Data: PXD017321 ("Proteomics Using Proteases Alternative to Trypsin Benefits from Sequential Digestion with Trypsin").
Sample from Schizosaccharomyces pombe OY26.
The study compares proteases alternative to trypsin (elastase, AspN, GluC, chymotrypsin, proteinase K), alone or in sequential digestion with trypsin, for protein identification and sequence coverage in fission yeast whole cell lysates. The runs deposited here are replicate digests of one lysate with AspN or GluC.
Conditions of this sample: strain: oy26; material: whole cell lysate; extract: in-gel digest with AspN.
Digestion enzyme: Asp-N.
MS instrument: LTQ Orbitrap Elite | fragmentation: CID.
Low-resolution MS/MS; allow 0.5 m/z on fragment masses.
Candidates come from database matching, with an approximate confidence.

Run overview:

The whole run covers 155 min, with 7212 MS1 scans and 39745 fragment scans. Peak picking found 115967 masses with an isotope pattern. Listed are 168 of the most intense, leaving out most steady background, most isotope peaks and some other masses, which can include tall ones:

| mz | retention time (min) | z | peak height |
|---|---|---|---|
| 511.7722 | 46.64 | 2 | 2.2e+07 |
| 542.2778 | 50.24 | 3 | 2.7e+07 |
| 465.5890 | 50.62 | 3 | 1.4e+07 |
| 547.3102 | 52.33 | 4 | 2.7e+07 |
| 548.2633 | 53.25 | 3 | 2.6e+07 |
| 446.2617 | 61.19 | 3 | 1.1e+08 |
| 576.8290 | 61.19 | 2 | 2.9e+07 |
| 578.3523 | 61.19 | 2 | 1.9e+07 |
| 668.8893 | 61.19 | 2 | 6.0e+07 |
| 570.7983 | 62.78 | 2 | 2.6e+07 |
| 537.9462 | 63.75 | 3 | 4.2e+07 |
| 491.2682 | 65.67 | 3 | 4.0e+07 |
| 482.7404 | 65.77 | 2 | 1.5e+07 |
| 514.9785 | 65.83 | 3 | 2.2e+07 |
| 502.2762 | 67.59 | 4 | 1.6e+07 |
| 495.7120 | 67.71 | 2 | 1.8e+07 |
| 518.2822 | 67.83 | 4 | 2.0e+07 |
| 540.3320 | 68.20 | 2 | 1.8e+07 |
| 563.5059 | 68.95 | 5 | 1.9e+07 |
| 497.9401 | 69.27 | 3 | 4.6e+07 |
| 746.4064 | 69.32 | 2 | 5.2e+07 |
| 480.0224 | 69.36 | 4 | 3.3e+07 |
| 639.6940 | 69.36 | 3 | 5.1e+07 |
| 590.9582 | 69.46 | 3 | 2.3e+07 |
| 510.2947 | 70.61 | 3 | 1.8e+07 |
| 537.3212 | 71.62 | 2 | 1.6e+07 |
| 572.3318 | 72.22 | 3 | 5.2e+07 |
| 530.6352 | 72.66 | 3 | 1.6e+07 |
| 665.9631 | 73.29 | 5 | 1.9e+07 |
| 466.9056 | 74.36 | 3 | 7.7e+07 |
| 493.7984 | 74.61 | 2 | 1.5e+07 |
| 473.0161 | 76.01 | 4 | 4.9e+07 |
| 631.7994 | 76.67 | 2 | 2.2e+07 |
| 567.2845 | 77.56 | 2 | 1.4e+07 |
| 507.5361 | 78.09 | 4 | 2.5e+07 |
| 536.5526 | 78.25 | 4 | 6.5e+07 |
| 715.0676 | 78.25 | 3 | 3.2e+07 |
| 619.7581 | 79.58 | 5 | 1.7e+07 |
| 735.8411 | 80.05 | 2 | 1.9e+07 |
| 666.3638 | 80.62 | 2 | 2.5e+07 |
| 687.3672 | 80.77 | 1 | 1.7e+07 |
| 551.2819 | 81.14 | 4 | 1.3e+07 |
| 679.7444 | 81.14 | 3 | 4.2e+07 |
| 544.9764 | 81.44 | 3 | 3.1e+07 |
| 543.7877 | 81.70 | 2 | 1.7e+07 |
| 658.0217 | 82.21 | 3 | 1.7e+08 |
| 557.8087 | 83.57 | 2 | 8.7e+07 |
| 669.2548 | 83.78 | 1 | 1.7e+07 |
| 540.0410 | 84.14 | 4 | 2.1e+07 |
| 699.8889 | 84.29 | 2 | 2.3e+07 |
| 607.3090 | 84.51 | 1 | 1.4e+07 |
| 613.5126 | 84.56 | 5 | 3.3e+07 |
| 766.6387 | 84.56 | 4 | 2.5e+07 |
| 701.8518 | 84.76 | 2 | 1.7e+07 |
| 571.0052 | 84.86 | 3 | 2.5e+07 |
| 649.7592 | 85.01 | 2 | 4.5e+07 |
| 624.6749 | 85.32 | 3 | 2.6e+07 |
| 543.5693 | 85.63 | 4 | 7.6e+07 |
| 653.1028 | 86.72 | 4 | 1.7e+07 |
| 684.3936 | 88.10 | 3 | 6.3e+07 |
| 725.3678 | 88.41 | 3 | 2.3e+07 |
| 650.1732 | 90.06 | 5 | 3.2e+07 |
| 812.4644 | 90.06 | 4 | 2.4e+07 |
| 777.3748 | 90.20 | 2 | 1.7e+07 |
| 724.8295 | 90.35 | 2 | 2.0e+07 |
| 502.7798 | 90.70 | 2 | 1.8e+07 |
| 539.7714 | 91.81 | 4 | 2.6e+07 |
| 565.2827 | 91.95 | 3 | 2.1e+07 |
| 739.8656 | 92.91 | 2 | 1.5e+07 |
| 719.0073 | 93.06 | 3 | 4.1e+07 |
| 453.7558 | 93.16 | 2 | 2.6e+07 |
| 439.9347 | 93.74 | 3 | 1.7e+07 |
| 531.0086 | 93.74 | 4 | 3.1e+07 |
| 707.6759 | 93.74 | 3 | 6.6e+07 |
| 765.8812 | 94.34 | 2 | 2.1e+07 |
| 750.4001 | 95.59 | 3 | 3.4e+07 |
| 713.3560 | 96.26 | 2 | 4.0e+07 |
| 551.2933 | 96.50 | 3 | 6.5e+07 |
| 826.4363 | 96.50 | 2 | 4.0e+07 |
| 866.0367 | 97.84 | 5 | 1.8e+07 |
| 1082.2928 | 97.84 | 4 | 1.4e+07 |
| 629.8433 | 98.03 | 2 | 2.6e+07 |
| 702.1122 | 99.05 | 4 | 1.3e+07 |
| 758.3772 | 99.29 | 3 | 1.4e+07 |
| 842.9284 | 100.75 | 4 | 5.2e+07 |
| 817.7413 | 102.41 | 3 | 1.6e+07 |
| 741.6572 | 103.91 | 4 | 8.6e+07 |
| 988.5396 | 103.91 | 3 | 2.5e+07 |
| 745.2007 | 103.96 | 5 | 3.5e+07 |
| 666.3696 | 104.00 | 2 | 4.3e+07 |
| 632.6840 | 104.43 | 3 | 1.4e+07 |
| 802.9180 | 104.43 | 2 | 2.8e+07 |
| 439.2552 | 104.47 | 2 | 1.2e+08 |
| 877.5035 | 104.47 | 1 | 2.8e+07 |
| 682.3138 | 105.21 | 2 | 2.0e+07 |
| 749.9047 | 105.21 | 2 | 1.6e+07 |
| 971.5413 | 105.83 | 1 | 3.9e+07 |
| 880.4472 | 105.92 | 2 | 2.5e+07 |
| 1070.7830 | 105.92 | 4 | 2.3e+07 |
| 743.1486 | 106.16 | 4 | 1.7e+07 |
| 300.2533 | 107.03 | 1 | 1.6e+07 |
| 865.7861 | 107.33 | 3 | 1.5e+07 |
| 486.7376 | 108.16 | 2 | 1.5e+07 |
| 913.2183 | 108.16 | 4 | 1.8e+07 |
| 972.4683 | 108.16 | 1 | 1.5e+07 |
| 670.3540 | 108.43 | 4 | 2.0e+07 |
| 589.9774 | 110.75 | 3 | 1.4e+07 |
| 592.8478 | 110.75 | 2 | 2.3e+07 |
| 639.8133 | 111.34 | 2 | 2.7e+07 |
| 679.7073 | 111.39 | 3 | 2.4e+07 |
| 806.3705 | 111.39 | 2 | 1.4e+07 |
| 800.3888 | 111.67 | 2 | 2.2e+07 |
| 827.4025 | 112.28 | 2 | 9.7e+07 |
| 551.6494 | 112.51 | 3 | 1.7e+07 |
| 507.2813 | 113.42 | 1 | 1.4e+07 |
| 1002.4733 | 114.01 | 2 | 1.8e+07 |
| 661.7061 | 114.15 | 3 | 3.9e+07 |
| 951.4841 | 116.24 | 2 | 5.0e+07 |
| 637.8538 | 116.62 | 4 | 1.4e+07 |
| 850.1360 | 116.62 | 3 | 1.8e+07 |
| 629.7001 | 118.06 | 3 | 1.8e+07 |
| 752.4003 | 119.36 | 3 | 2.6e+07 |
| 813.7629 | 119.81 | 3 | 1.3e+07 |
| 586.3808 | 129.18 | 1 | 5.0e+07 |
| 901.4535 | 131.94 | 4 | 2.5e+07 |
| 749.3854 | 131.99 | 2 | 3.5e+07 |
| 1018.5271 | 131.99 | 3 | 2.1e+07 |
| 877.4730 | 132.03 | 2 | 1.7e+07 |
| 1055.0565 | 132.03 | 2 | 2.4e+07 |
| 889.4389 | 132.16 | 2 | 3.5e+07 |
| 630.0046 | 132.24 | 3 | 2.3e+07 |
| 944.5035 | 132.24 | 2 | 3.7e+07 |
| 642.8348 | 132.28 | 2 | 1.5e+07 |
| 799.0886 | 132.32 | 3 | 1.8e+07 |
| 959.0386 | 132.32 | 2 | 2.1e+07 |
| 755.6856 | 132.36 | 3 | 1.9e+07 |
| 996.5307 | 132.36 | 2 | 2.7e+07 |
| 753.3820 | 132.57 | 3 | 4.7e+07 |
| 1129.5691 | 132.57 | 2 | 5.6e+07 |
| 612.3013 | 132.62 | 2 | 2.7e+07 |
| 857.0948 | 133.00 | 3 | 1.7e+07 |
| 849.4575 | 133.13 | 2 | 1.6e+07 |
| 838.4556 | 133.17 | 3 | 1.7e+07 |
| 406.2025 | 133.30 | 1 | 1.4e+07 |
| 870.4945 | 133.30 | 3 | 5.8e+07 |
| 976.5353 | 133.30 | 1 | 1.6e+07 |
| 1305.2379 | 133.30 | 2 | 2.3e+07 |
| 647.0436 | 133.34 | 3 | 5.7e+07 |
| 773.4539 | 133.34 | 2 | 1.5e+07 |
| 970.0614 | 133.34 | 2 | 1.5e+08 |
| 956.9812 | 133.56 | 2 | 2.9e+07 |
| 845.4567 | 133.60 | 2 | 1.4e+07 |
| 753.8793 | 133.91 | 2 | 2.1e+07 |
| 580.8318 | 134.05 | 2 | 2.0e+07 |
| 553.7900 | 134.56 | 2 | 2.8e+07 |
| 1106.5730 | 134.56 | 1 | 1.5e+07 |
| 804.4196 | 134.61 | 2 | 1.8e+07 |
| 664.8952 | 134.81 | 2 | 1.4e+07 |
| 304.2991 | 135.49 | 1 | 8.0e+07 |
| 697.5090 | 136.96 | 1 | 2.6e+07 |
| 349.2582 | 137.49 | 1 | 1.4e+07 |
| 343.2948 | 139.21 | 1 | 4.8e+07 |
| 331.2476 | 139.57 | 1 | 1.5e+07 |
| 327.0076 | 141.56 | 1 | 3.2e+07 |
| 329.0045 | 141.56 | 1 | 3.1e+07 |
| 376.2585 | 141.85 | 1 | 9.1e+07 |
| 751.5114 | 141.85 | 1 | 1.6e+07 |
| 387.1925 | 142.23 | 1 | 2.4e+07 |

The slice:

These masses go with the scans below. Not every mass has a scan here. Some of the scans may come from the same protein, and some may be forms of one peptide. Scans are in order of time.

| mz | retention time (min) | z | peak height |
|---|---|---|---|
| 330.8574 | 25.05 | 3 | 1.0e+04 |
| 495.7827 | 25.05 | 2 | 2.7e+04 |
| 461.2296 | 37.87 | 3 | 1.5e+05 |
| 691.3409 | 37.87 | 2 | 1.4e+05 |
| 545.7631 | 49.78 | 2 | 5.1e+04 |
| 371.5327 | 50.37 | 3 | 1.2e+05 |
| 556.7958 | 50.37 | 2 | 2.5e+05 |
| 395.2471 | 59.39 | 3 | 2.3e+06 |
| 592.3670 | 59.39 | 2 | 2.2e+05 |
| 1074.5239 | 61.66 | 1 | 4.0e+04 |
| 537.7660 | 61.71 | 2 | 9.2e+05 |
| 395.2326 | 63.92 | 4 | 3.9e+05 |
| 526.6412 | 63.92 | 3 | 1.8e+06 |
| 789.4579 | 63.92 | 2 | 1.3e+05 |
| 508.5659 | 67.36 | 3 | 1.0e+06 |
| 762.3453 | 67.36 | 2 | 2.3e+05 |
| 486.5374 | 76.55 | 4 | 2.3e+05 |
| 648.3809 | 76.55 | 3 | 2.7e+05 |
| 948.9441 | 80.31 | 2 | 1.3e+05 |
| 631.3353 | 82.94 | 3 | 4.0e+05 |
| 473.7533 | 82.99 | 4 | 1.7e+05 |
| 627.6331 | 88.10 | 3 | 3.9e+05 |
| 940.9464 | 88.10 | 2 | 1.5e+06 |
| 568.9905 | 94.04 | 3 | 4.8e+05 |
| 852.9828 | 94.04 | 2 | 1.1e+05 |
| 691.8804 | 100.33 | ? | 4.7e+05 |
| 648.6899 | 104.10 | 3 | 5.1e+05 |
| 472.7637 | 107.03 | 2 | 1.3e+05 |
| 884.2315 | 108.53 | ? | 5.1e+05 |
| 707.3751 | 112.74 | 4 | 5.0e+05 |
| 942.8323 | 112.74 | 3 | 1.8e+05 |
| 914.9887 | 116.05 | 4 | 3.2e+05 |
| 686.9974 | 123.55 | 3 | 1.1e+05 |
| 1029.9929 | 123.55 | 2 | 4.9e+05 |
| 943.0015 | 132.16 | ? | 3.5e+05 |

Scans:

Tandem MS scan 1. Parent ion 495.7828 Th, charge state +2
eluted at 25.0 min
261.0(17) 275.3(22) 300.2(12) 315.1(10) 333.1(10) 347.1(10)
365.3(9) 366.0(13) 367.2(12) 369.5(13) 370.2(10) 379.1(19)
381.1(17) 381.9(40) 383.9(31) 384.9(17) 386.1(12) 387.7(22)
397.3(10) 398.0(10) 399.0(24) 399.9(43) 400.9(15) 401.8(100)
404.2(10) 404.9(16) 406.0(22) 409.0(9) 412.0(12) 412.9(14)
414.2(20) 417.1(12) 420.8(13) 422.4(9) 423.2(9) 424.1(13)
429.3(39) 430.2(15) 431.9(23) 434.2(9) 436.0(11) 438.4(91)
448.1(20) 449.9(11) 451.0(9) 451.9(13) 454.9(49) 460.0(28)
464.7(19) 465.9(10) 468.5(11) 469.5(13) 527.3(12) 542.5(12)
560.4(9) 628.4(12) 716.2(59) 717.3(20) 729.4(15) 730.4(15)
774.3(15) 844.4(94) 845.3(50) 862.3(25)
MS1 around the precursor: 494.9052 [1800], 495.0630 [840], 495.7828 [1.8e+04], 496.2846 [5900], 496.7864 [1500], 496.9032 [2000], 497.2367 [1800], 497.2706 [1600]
Top hit: DTTLREKK - 0.99
Protein: Uncharacterized pyrophosphatase/phosphodiesterase C725.05c (SPBC725.05c, O94323)
Peak identities:
y2: 275.3
y3: 404.2
y4: 560.4
y6: 774.3
y7^2: 438.4
b6: 716.2
b7: 844.4
b6 M+1: 717.3
b7 M+1: 845.3

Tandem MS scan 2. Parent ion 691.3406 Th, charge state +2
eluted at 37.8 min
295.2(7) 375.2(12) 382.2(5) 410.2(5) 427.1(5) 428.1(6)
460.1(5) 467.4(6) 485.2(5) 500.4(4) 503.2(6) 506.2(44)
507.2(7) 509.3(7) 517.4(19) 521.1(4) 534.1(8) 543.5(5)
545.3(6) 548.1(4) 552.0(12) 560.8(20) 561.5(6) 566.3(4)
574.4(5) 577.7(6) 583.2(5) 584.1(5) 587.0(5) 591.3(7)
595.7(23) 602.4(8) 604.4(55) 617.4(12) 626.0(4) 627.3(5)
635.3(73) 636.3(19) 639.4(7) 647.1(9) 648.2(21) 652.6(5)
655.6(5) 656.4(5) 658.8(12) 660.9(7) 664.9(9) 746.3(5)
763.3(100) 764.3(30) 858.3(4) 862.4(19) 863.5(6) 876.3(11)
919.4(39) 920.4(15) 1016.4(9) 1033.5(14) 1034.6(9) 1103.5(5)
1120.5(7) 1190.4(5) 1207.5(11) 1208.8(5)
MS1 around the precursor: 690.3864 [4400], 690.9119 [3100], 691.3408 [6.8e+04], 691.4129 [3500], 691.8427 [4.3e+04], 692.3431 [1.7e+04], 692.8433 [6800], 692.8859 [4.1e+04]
Top hit: SSSSNGVKEMTVR - 0.99
Protein: Pyruvate dehydrogenase E1 component subunit beta, mitochondrial (pdb1, Q09171)
Peak identities:
y3: 375.2
y4: 506.2
y5: 635.3
y6: 763.3
y6^2: 382.2
y7: 862.4
y8: 919.4
y9: 1033.5
y9^2: 517.4
y10: 1120.5
y10^2: 560.8
b9: 876.3
y6-NH3: 746.3
y9-NH3: 1016.4
y10-NH3: 1103.5
b9-H2O: 858.3
y11^2 or b12^2: 604.4
y11 or b12: 1207.5
y4 M+1: 507.2
y5 M+1: 636.3
y6 M+1: 764.3
y7 M+1: 863.5
y8 M+1: 920.4
y9 M+1: 1034.6

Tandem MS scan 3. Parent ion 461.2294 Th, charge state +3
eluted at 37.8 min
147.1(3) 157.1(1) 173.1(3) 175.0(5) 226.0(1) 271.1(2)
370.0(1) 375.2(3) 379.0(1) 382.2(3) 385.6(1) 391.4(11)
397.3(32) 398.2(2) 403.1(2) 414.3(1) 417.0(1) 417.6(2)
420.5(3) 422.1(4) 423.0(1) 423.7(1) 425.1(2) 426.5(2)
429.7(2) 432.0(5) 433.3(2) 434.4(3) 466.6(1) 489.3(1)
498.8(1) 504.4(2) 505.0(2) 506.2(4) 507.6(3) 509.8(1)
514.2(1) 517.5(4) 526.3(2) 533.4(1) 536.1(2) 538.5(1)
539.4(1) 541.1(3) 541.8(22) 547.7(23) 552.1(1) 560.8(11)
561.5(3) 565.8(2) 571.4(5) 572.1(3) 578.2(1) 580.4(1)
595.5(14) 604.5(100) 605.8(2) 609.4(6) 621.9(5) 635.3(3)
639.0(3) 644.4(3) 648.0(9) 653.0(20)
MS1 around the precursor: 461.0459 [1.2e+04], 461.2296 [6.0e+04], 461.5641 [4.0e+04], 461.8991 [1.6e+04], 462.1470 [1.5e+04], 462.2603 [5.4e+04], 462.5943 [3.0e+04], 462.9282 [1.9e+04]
Same neutral mass as scan 2, at another charge and at about the same time. Shared peaks include that scan's y3, y4, y5, y6^2 and y10^2.
Top hit: SSSSNGVKEMTVR - 0.99
Protein: Pyruvate dehydrogenase E1 component subunit beta, mitochondrial (pdb1, Q09171)
Peak identities:
y3: 375.2
y4: 506.2
y5: 635.3
y6^2: 382.2
y10^2: 560.8
y12^2: 648.0
y11-H2O^3: 397.3
b12-H2O^2 or y11-H2O^2: 595.5
y11^2 or b12^2: 604.5

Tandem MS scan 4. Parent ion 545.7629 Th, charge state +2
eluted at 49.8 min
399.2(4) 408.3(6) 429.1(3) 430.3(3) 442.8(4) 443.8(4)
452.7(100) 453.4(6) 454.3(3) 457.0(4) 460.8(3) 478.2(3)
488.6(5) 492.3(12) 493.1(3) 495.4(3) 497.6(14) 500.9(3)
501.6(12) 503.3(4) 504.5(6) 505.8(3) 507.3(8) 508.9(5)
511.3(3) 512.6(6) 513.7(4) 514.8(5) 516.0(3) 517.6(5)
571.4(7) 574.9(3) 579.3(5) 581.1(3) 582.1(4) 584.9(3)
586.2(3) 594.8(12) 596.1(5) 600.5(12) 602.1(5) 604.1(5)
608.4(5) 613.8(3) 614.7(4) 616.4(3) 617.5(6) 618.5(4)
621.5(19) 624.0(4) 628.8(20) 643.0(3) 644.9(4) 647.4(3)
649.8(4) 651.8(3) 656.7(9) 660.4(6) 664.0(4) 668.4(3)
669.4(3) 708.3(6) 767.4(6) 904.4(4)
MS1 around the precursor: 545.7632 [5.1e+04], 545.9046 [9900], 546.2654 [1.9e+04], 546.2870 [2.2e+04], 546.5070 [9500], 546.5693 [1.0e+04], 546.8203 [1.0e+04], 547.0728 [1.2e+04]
Top hit: DAPVERVSM[Oxidation]A - 0.99
Protein: Pyruvate dehydrogenase E1 component subunit beta, mitochondrial (pdb1, Q09171)
Peak identities:
y5: 579.3
y6: 708.3
y8: 904.4
y8^2: 452.7
b6: 668.4
b7: 767.4

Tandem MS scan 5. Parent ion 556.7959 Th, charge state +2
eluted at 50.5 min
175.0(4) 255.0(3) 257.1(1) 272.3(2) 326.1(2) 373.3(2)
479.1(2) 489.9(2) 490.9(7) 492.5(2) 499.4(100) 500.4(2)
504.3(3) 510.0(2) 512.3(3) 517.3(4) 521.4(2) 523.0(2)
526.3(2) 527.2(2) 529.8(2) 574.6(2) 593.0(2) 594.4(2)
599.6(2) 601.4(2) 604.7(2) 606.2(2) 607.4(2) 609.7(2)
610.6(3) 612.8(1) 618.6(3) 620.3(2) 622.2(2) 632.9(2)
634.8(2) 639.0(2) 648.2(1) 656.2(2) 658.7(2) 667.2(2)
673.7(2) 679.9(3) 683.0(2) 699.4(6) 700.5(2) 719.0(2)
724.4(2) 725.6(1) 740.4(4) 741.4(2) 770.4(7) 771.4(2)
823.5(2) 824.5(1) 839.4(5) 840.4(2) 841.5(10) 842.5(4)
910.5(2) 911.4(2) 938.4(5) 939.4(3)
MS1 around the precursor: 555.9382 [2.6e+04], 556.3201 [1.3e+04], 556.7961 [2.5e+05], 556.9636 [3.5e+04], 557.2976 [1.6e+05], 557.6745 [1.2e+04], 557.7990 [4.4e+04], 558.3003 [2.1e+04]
Top hit: DRAAYYVVR - 0.99
Protein: Cysteine synthase 1 (cys11, O59701)
Peak identities:
y1: 175.0
y3: 373.3
y5: 699.4
y6: 770.4
y7: 841.5
y8^2: 499.4
b6: 740.4
b7: 839.4
b8: 938.4
y7-H2O: 823.5
b2-NH3: 255.0
a8: 910.5
y5 M+1: 700.5
b6 M+1: 741.4
y6 M+1: 771.4
b7 M+1: 840.4
y7 M+1: 842.5
b8 M+1: 939.4

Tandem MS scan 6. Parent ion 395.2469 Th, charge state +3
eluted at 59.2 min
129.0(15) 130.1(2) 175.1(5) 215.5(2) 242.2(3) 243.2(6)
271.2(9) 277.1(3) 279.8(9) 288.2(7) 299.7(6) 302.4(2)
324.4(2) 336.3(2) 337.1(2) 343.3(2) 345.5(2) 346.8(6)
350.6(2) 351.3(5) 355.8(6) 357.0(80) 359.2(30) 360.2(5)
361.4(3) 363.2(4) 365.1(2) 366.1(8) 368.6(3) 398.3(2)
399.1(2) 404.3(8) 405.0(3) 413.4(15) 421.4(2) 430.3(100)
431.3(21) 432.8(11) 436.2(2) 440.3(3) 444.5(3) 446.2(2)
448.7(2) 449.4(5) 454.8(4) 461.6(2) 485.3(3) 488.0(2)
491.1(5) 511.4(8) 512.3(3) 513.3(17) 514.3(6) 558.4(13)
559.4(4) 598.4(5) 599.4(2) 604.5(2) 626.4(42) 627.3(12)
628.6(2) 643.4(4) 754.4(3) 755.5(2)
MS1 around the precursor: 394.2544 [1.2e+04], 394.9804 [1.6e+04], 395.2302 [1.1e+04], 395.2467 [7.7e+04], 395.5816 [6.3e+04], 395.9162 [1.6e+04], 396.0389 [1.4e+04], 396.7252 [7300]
Top hit: DARGLLKAAIR - 0.99
Protein: Pyruvate dehydrogenase E1 component subunit beta, mitochondrial (pdb1, Q09171)
Peak identities:
y1: 175.1
y2: 288.2
y3: 359.2
y4: 430.3
y5: 558.4
y5^2: 279.8
y10^3: 357.0
b5: 513.3
b6: 626.4
b7: 754.4
b8^2: 413.4
y2-NH3 or y5-NH3^2: 271.2
y3 M+1: 360.2
y4 M+1: 431.3
b5 M+1: 514.3
y5 M+1: 559.4
b6 M+1: 627.3
b7 M+1: 755.5

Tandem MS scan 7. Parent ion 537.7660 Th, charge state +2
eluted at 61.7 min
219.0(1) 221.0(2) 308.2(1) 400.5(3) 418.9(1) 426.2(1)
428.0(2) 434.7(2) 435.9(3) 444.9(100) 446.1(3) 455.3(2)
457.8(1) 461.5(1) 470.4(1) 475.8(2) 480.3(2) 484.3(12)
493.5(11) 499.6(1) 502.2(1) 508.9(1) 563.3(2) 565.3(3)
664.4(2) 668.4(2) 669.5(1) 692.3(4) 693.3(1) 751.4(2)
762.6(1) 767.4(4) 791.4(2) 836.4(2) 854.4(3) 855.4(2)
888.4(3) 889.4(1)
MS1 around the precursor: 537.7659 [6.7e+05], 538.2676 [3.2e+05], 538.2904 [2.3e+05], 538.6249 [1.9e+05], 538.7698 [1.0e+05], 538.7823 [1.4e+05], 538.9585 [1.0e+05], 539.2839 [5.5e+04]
Against scan 4, this peptide measures about 15.99 Da lighter. The peaks in common include scan 4's b7. Shifted by that mass, divided by the ion's charge: that scan's y5 to 563.3, y6 to 692.3, y8 to 888.4, y8^2 to 444.9.
Top hit: DAPVERVSMA - 0.99
Protein: Pyruvate dehydrogenase E1 component subunit beta, mitochondrial (pdb1, Q09171)
Peak identities:
y5: 563.3
y6: 692.3
y8: 888.4
y8^2: 444.9
y9^2: 480.3
b7: 767.4
b8: 854.4
b9^2: 493.5
y8-H2O^2: 435.9
b9-H2O^2 or a5: 484.3
y6 M+1: 693.3
b8 M+1: 855.4
y8 M+1: 889.4

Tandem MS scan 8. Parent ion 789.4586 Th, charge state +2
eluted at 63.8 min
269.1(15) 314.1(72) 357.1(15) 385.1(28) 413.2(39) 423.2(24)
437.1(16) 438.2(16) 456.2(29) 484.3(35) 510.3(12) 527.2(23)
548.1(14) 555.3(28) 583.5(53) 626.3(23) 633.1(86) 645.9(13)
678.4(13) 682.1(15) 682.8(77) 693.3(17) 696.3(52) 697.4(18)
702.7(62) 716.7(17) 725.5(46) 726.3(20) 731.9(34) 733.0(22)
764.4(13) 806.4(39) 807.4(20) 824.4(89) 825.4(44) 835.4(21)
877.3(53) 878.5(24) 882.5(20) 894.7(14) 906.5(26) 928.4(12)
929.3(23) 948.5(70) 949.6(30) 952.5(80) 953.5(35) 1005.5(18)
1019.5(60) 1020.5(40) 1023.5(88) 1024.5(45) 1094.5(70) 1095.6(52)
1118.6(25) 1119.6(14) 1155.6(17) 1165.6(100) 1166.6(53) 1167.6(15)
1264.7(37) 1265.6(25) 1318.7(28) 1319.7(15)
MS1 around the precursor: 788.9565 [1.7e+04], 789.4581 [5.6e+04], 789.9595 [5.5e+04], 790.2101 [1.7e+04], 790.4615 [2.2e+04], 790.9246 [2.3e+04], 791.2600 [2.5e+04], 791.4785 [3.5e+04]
Top hit: DVVVAAAKKC[Carbamidomethyl]LYIK - 0.99
Protein: Pyruvate dehydrogenase E1 component subunit beta, mitochondrial (pdb1, Q09171)
Peak identities:
y3: 423.2
y5: 696.3
y6: 824.4
y7: 952.5
y8: 1023.5
y9: 1094.5
y10: 1165.6
y10^2: 583.5
y11: 1264.7
y11^2: 633.1
y12^2: 682.8
y13^2: 731.9
b3: 314.1
b4: 413.2
b5: 484.3
b6: 555.3
b7: 626.3
b9: 882.5
b11: 1155.6
b12: 1318.7
y5-H2O: 678.4
y6-H2O: 806.4
y8-H2O: 1005.5
a4: 385.1
a5: 456.2
a6: 527.2
y5 M+1: 697.4
y6 M+1: 825.4
y7 M+1: 953.5
y8 M+1: 1024.5
y9 M+1: 1095.6
y10 M+1: 1166.6
y11 M+1: 1265.6
b12 M+1: 1319.7

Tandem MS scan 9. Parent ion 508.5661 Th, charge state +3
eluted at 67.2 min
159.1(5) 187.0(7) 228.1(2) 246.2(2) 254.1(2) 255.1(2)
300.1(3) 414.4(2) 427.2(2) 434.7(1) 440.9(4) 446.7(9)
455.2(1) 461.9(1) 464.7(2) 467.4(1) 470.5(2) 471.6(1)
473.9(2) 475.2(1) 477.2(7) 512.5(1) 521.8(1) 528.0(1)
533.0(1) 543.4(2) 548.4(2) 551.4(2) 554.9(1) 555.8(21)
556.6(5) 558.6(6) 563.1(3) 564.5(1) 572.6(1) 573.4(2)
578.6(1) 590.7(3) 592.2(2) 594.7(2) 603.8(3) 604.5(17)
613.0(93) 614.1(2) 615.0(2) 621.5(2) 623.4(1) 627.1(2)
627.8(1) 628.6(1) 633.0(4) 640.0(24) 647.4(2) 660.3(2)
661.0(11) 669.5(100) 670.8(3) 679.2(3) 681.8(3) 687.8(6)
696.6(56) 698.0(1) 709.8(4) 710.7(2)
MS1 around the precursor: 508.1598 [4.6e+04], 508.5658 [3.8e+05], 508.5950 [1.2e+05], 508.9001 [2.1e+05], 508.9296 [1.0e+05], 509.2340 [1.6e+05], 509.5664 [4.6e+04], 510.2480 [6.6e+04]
Top hit: DALNSAMEEEMKR - 0.99
Protein: Pyruvate dehydrogenase E1 component subunit beta, mitochondrial (pdb1, Q09171)
Peak identities:
y4: 563.1
y9^2: 555.8
y10^2: 613.0
y11^2: 669.5
y11^3: 446.7
b2: 187.0
b3: 300.1
a2: 159.1

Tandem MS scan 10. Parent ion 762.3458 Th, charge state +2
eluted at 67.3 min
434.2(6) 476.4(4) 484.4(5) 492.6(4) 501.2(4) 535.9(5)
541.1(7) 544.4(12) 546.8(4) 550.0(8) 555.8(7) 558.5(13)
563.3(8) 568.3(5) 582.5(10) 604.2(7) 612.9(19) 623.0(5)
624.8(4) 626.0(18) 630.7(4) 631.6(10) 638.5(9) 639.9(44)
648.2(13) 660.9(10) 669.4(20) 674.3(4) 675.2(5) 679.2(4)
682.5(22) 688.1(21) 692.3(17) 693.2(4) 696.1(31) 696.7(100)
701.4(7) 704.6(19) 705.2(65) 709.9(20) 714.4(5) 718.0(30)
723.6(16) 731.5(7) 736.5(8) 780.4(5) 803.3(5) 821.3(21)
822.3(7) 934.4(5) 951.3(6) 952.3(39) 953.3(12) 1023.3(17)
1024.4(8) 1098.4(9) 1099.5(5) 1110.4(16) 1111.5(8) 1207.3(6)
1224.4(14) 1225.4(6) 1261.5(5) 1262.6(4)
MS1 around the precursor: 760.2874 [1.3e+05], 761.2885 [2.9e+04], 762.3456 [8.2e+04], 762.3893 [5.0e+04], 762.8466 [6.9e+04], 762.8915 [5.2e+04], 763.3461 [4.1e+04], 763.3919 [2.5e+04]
The same neutral mass as scan 9, at another charge and at about the same time. The peaks in common include that scan's y4, y9^2, y10^2 and y11^2.
Top hit: DALNSAMEEEMKR - 0.99
Protein: Pyruvate dehydrogenase E1 component subunit beta, mitochondrial (pdb1, Q09171)
Peak identities:
y3: 434.2
y4: 563.3
y5: 692.3
y6: 821.3
y7: 952.3
y8: 1023.3
y9: 1110.4
y9^2: 555.8
y10: 1224.4
y10^2: 612.9
y11^2: 669.4
y12^2: 705.2
b5: 501.2
y5-H2O: 674.3
y6-H2O: 803.3
y7-H2O: 934.4
y10-NH3: 1207.3
y5 M+1: 693.2
y6 M+1: 822.3
y7 M+1: 953.3
y8 M+1: 1024.4
y9 M+1: 1111.5
y10 M+1: 1225.4

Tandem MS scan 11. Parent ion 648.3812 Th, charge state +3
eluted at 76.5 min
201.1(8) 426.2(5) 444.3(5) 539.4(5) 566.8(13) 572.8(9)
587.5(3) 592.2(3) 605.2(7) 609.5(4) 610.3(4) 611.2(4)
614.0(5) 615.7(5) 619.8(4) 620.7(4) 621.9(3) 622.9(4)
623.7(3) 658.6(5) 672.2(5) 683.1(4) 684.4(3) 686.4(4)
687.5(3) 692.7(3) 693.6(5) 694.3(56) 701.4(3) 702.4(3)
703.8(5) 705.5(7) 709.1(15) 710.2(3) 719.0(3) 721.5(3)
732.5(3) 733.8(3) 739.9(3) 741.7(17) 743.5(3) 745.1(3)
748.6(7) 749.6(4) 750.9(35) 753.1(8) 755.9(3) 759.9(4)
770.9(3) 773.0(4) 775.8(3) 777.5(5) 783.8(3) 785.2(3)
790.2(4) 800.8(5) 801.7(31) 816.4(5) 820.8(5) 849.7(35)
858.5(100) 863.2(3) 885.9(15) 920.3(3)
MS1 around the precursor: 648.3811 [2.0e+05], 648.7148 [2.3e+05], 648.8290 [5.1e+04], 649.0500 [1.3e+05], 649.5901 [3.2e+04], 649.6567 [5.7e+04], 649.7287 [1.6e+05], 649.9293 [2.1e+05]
Top hit: DINTIAASVKKTNRIVTV - 0.99
Protein: Pyruvate dehydrogenase E1 component subunit beta, mitochondrial (pdb1, Q09171)
Peak identities:
y5: 587.5
y6: 701.4
y13^2: 694.3
y14^2: 750.9
y16^3: 572.8
b4: 444.3
y14-H2O^2: 741.7
b4-H2O: 426.2
y16-H2O^3 or y16-NH3^3: 566.8

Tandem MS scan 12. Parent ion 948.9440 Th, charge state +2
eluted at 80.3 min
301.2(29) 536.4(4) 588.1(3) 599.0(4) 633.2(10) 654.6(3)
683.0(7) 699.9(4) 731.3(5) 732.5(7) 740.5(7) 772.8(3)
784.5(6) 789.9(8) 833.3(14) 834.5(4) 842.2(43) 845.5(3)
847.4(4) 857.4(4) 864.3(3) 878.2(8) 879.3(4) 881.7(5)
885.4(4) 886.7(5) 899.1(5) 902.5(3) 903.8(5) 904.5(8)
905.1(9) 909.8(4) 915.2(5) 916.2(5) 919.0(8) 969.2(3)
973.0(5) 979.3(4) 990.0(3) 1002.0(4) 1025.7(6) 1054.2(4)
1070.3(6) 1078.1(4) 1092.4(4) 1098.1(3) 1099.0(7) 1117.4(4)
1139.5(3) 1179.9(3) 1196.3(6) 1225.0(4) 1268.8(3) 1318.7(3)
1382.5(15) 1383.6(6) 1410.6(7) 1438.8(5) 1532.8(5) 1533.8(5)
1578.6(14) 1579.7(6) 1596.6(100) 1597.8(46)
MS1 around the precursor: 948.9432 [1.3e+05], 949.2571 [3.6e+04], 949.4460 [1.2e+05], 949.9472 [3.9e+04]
Top hit: DVPM[Oxidation]PYSHPVEAASVPNA - 0.99
Protein: Pyruvate dehydrogenase E1 component subunit beta, mitochondrial (pdb1, Q09171)
Peak identities:
y3: 301.2
y9: 857.4
y14: 1438.8
y16^2: 842.2
b10: 1139.5
b13: 1410.6
b15: 1596.6
b17^2: 904.5
b15-H2O: 1578.6
a13: 1382.5
y16-H2O^2 or y16-NH3^2: 833.3
b15-H2O M+1: 1579.7
b15 M+1: 1597.8

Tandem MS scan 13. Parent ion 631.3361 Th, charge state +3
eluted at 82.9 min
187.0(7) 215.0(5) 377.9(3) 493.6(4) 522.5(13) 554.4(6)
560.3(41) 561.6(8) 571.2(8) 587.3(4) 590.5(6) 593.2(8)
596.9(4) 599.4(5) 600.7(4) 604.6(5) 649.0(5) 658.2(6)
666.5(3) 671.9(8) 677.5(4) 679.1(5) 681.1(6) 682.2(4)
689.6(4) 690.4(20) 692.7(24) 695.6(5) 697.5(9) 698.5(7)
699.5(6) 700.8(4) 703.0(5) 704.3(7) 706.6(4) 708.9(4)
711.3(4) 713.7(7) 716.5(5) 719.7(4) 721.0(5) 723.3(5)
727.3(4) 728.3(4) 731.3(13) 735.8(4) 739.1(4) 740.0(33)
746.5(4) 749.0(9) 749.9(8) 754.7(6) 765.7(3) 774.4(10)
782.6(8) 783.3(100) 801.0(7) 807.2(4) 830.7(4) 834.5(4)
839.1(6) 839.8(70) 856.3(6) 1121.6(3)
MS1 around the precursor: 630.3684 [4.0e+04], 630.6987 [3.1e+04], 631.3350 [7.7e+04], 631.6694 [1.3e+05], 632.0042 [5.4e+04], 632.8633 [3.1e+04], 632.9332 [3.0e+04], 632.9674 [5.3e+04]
Top hit: DVISVEKTGEHFRLVY - 0.90
Protein: Small ribosomal subunit protein eS4A (rps401, P87158) (or a close relative)
Peak identities:
y5: 697.5
y6: 834.5
y9: 1121.6
y13^2: 783.3
y13^3: 522.5
y14^2: 839.8
y14^3: 560.3
y15^3: 593.2
b2: 215.0
b12^2: 671.9
b15^3: 571.2
a2: 187.0
y13-NH3^2 or y13-H2O^2: 774.4

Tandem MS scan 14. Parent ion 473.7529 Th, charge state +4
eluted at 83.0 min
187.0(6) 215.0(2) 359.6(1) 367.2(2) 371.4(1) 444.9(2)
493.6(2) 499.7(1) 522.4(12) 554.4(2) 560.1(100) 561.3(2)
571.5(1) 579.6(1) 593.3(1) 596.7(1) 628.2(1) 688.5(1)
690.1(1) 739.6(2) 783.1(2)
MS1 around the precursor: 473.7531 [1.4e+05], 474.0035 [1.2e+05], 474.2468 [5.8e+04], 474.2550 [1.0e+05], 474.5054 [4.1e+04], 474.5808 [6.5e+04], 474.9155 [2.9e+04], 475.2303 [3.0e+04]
Same neutral mass as scan 13, at another charge and at about the same time. Shared peaks include that scan's y13^2, y13^3 and y14^3.
Top hit: DVISVEKTGEHFRLVY - 0.90
Protein: Small ribosomal subunit protein eS4A (rps401, P87158) (or a close relative)
Peak identities:
y12^2: 739.6
y13^2: 783.1
y13^3: 522.4
y14^3: 560.1
a2: 187.0

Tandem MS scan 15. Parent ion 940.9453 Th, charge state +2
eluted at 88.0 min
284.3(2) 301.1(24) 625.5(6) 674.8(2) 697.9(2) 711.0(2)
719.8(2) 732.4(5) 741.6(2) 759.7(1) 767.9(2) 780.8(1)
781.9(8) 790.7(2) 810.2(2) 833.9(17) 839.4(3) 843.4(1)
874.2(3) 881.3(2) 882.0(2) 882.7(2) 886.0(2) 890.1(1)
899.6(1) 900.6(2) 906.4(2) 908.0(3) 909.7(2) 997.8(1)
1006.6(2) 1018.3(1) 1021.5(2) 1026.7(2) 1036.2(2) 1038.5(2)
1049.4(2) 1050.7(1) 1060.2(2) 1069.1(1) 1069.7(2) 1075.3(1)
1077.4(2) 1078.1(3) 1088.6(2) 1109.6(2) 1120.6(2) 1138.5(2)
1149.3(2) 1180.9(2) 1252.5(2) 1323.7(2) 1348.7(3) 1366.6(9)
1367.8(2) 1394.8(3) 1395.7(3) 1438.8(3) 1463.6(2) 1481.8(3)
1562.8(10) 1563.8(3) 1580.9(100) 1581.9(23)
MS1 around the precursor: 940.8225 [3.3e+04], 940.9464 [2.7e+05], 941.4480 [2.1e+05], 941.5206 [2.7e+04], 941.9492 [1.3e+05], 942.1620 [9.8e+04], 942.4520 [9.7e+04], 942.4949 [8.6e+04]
Compared with scan 12, the neutral mass is about 16.00 Da lighter. Shared peaks include that scan's y3 and y14. Shifted by that mass, divided by the ion's charge: that scan's b13 to 1394.8, b15 to 1580.9, y16^2 to 833.9.
Top hit: DVPMPYSHPVEAASVPNA - 0.99
Protein: Pyruvate dehydrogenase E1 component subunit beta, mitochondrial (pdb1, Q09171)
Peak identities:
y3: 301.1
y14: 1438.8
y16^2: 833.9
b11: 1252.5
b13: 1394.8
b13^2: 697.9
b14: 1481.8
b15: 1580.9
b15-H2O: 1562.8
a13: 1366.6
b13 M+1: 1395.7
b15-H2O M+1: 1563.8
b15 M+1: 1581.9

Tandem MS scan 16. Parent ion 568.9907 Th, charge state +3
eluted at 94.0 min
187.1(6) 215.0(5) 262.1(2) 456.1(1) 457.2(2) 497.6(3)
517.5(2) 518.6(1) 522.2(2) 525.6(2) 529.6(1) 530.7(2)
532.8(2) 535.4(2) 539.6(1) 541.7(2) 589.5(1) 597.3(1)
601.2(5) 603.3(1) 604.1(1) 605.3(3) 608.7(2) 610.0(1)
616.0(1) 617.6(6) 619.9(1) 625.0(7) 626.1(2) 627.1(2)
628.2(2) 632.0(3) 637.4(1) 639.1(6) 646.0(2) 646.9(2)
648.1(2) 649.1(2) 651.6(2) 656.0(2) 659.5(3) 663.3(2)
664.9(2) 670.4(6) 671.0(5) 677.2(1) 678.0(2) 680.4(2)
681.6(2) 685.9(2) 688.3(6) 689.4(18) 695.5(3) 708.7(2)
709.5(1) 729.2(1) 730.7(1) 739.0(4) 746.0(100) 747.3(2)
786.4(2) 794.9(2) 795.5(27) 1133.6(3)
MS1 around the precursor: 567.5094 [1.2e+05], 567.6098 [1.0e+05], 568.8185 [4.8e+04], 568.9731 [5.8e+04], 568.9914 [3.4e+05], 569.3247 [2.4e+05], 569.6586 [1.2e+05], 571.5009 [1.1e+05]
Top hit: DVIEPQYKKYIVLP - 0.90
Protein: Cysteine synthase 1 (cys11, O59701)
Peak identities:
y10^2: 625.0
y12^2: 746.0
b2: 215.0
b12^2: 739.0
a2: 187.1
y11^2 or b11^2: 689.4
y13^2 or b13^2: 795.5

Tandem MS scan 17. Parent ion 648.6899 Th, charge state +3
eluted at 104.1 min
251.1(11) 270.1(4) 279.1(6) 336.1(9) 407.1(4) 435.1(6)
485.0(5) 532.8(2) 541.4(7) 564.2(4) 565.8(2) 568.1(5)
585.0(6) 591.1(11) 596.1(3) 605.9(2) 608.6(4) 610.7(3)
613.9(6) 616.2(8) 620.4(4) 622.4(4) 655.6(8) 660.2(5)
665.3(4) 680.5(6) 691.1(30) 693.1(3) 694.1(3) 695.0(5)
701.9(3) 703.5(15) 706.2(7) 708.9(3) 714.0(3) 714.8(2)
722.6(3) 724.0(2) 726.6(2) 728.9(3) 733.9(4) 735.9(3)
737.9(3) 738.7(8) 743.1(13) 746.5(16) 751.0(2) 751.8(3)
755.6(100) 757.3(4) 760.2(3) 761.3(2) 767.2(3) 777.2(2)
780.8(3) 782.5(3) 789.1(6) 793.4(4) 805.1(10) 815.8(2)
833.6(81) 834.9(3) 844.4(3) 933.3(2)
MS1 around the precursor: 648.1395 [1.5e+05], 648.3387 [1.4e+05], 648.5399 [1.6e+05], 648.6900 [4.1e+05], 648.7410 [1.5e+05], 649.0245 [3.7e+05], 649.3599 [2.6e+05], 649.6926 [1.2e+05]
Top hit: DYGVEAEVINLRSIRPL - 0.99
Protein: Pyruvate dehydrogenase E1 component subunit beta, mitochondrial (pdb1, Q09171)
Peak identities:
y10^2: 591.1
y11^2: 655.6
y12^2: 691.1
y13^2: 755.6
y14^2: 805.1
y15^2: 833.6
b2: 279.1
b3: 336.1
b4: 435.1
b5: 564.2
y13-H2O^2: 746.5
a2: 251.1

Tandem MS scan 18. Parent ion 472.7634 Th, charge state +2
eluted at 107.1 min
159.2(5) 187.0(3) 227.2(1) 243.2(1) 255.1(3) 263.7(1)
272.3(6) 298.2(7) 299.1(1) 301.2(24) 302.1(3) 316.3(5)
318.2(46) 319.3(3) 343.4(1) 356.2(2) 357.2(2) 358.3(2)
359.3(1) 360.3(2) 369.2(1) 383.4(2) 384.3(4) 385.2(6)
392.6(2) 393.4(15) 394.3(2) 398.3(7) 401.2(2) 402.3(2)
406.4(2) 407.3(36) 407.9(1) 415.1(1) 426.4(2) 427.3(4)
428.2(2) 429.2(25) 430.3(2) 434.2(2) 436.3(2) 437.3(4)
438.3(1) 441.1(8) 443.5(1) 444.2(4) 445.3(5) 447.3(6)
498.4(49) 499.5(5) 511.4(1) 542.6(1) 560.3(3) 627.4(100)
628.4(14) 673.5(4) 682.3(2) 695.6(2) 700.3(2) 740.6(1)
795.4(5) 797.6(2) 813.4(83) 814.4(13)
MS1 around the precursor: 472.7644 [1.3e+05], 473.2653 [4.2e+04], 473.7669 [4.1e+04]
Top hit: DRILEWL - 0.99
Protein: Uncharacterized pyrophosphatase/phosphodiesterase C725.05c (SPBC725.05c, O94323)
Peak identities:
y2: 318.2
y3: 447.3
y4: 560.3
y5: 673.5
b2: 272.3
b3: 385.2
b4: 498.4
b5: 627.4
b6: 813.4
b6^2: 407.3
y2-NH3: 301.2
y3-H2O: 429.2
b2-NH3: 255.1
b6-H2O: 795.4
imm. W: 159.2
y3-H2O M+1: 430.3
b4 M+1: 499.5
b5 M+1: 628.4
b6 M+1: 814.4

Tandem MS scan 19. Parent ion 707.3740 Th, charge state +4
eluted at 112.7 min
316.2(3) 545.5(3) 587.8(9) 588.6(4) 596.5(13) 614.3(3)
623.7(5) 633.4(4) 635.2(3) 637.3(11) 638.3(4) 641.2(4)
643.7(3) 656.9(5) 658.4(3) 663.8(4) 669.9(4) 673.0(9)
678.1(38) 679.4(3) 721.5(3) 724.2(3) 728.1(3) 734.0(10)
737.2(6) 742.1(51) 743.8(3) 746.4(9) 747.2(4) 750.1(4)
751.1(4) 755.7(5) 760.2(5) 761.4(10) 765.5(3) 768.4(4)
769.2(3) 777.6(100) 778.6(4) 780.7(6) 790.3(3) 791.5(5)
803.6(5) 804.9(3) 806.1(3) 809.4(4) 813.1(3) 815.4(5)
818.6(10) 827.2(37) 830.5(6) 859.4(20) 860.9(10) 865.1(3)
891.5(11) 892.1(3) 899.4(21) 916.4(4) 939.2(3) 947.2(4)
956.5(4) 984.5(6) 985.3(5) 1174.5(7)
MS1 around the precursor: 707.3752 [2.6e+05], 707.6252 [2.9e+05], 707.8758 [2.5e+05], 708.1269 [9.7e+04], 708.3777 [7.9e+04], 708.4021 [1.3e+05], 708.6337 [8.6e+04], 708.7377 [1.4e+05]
Top hit: DDRVFLIGEEVAQYNGAYKISRGLL - 0.99
Protein: Pyruvate dehydrogenase E1 component subunit beta, mitochondrial (pdb1, Q09171)
Peak identities:
y6: 658.4
y11^2: 596.5
y12^2: 678.1
y13^2: 742.1
y14^2: 777.6
y15^2: 827.2
y16^2: 891.5
y18^2: 984.5
b5: 633.4
b6: 746.4
b7: 859.4
b8: 916.4
b10: 1174.5
b10^2: 587.8
b11^2: 637.3
b12^2: 673.0
b14^2: 818.6
b20^3: 761.4
b8-NH3 or b24^3: 899.4
b6 M+1: 747.2

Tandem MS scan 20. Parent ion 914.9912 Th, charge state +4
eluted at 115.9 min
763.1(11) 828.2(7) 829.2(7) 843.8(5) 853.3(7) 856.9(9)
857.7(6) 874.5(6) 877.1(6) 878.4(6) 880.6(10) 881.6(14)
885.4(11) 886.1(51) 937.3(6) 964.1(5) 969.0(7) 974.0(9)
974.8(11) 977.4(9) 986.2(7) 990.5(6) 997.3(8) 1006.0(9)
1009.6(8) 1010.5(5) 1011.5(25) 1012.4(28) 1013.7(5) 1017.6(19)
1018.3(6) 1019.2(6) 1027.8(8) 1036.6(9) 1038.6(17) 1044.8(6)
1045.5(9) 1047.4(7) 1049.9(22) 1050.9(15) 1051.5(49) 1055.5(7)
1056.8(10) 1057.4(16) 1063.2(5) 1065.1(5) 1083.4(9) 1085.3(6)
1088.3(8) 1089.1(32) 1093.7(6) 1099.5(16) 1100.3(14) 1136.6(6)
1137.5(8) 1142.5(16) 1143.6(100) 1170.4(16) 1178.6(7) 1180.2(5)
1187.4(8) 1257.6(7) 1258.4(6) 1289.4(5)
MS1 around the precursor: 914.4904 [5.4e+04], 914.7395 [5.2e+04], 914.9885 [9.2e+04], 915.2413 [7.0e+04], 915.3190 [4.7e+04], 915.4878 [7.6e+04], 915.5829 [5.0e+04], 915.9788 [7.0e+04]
Top hit: no reliable match

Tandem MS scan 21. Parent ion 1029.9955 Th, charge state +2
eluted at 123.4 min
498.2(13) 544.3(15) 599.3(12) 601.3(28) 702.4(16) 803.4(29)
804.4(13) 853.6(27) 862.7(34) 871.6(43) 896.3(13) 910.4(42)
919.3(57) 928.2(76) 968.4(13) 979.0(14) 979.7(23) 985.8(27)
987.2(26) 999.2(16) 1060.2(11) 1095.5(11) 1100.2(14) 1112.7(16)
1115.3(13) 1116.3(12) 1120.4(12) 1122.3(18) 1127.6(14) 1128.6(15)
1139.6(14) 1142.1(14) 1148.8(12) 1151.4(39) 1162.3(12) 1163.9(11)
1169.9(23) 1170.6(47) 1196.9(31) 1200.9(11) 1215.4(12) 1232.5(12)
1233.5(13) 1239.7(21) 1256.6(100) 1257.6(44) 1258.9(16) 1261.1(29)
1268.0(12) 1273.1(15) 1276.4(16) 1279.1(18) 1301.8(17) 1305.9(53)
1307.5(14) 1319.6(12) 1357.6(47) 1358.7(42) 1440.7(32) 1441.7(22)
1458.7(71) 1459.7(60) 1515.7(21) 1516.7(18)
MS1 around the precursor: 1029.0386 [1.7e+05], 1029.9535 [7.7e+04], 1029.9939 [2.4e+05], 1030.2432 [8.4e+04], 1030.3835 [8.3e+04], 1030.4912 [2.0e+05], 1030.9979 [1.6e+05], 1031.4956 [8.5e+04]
Top hit: DNVANLLSHYETTGPEIW - 0.99
Protein: Cysteine synthase 1 (cys11, O59701)
Peak identities:
y4: 544.3
y5: 601.3
y6: 702.4
y7: 803.4
y9: 1095.5
y10: 1232.5
y11: 1319.6
b10: 1127.6
b11: 1256.6
b12: 1357.6
b13: 1458.7
b14: 1515.7
b16^2: 871.6
b17^2: 928.2
b13-H2O: 1440.7
a6: 599.3
y7 M+1: 804.4
b11 M+1: 1257.6
b12 M+1: 1358.7
b13 M+1: 1459.7
b14 M+1: 1516.7

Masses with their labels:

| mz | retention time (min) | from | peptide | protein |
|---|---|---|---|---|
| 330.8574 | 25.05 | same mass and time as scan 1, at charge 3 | DTTLREKK | SPBC725.05c |
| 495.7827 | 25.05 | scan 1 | DTTLREKK | SPBC725.05c |
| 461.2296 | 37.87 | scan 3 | SSSSNGVKEMTVR | pdb1 |
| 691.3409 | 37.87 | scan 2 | SSSSNGVKEMTVR | pdb1 |
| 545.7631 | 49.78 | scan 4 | DAPVERVSM[Oxidation]A | pdb1 |
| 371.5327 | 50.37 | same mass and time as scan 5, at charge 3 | DRAAYYVVR | cys11 |
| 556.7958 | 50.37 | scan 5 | DRAAYYVVR | cys11 |
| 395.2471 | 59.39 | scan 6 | DARGLLKAAIR | pdb1 |
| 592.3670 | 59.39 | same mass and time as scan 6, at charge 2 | DARGLLKAAIR | pdb1 |
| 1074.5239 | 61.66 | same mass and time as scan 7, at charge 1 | DAPVERVSMA | pdb1 |
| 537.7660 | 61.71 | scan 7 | DAPVERVSMA | pdb1 |
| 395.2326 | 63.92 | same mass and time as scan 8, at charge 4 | DVVVAAAKKC[Carbamidomethyl]LYIK | pdb1 |
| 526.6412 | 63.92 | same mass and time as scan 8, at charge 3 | DVVVAAAKKC[Carbamidomethyl]LYIK | pdb1 |
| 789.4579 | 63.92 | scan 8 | DVVVAAAKKC[Carbamidomethyl]LYIK | pdb1 |
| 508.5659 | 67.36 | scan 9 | DALNSAMEEEMKR | pdb1 |
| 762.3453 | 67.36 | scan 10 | DALNSAMEEEMKR | pdb1 |
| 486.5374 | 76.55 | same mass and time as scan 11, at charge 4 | DINTIAASVKKTNRIVTV | pdb1 |
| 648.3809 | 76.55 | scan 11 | DINTIAASVKKTNRIVTV | pdb1 |
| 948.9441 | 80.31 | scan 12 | DVPM[Oxidation]PYSHPVEAASVPNA | pdb1 |
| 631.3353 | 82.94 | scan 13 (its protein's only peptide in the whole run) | DVISVEKTGEHFRLVY | rps401 (or a close relative) (rests on one peptide) |
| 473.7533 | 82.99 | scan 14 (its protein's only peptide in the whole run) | DVISVEKTGEHFRLVY | rps401 (or a close relative) (rests on one peptide) |
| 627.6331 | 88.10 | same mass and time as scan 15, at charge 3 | DVPMPYSHPVEAASVPNA | pdb1 |
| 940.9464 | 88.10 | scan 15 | DVPMPYSHPVEAASVPNA | pdb1 |
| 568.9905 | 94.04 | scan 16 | DVIEPQYKKYIVLP | cys11 |
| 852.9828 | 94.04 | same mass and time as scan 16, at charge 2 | DVIEPQYKKYIVLP | cys11 |
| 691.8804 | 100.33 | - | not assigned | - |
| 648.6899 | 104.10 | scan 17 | DYGVEAEVINLRSIRPL | pdb1 |
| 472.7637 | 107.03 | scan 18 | DRILEWL | SPBC725.05c |
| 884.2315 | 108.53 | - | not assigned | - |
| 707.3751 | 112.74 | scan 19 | DDRVFLIGEEVAQYNGAYKISRGLL | pdb1 |
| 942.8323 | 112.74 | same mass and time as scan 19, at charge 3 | DDRVFLIGEEVAQYNGAYKISRGLL | pdb1 |
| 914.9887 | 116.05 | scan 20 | not assigned | - |
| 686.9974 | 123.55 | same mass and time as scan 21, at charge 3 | DNVANLLSHYETTGPEIW | cys11 |
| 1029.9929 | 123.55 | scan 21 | DNVANLLSHYETTGPEIW | cys11 |
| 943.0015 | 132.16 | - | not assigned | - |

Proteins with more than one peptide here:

- Scans 1 and 18: 2 peptides of Uncharacterized pyrophosphatase/phosphodiesterase C725.05c (SPBC725.05c, O94323). These scans cover residues 207-221 of its 485 residues.
- Scans 2, 3, 4, 6, 7, 8, 9, 10, 11, 12, 15, 17 and 19: 9 peptides of Pyruvate dehydrogenase E1 component subunit beta, mitochondrial (pdb1, Q09171). These scans cover residues 29-79, 187-197, 264-298 and 325-366 of its 366 residues.
- Scans 5, 16 and 21: 3 peptides of Cysteine synthase 1 (cys11, O59701). These scans cover residues 55-63, 158-175 and 338-351 of its 351 residues.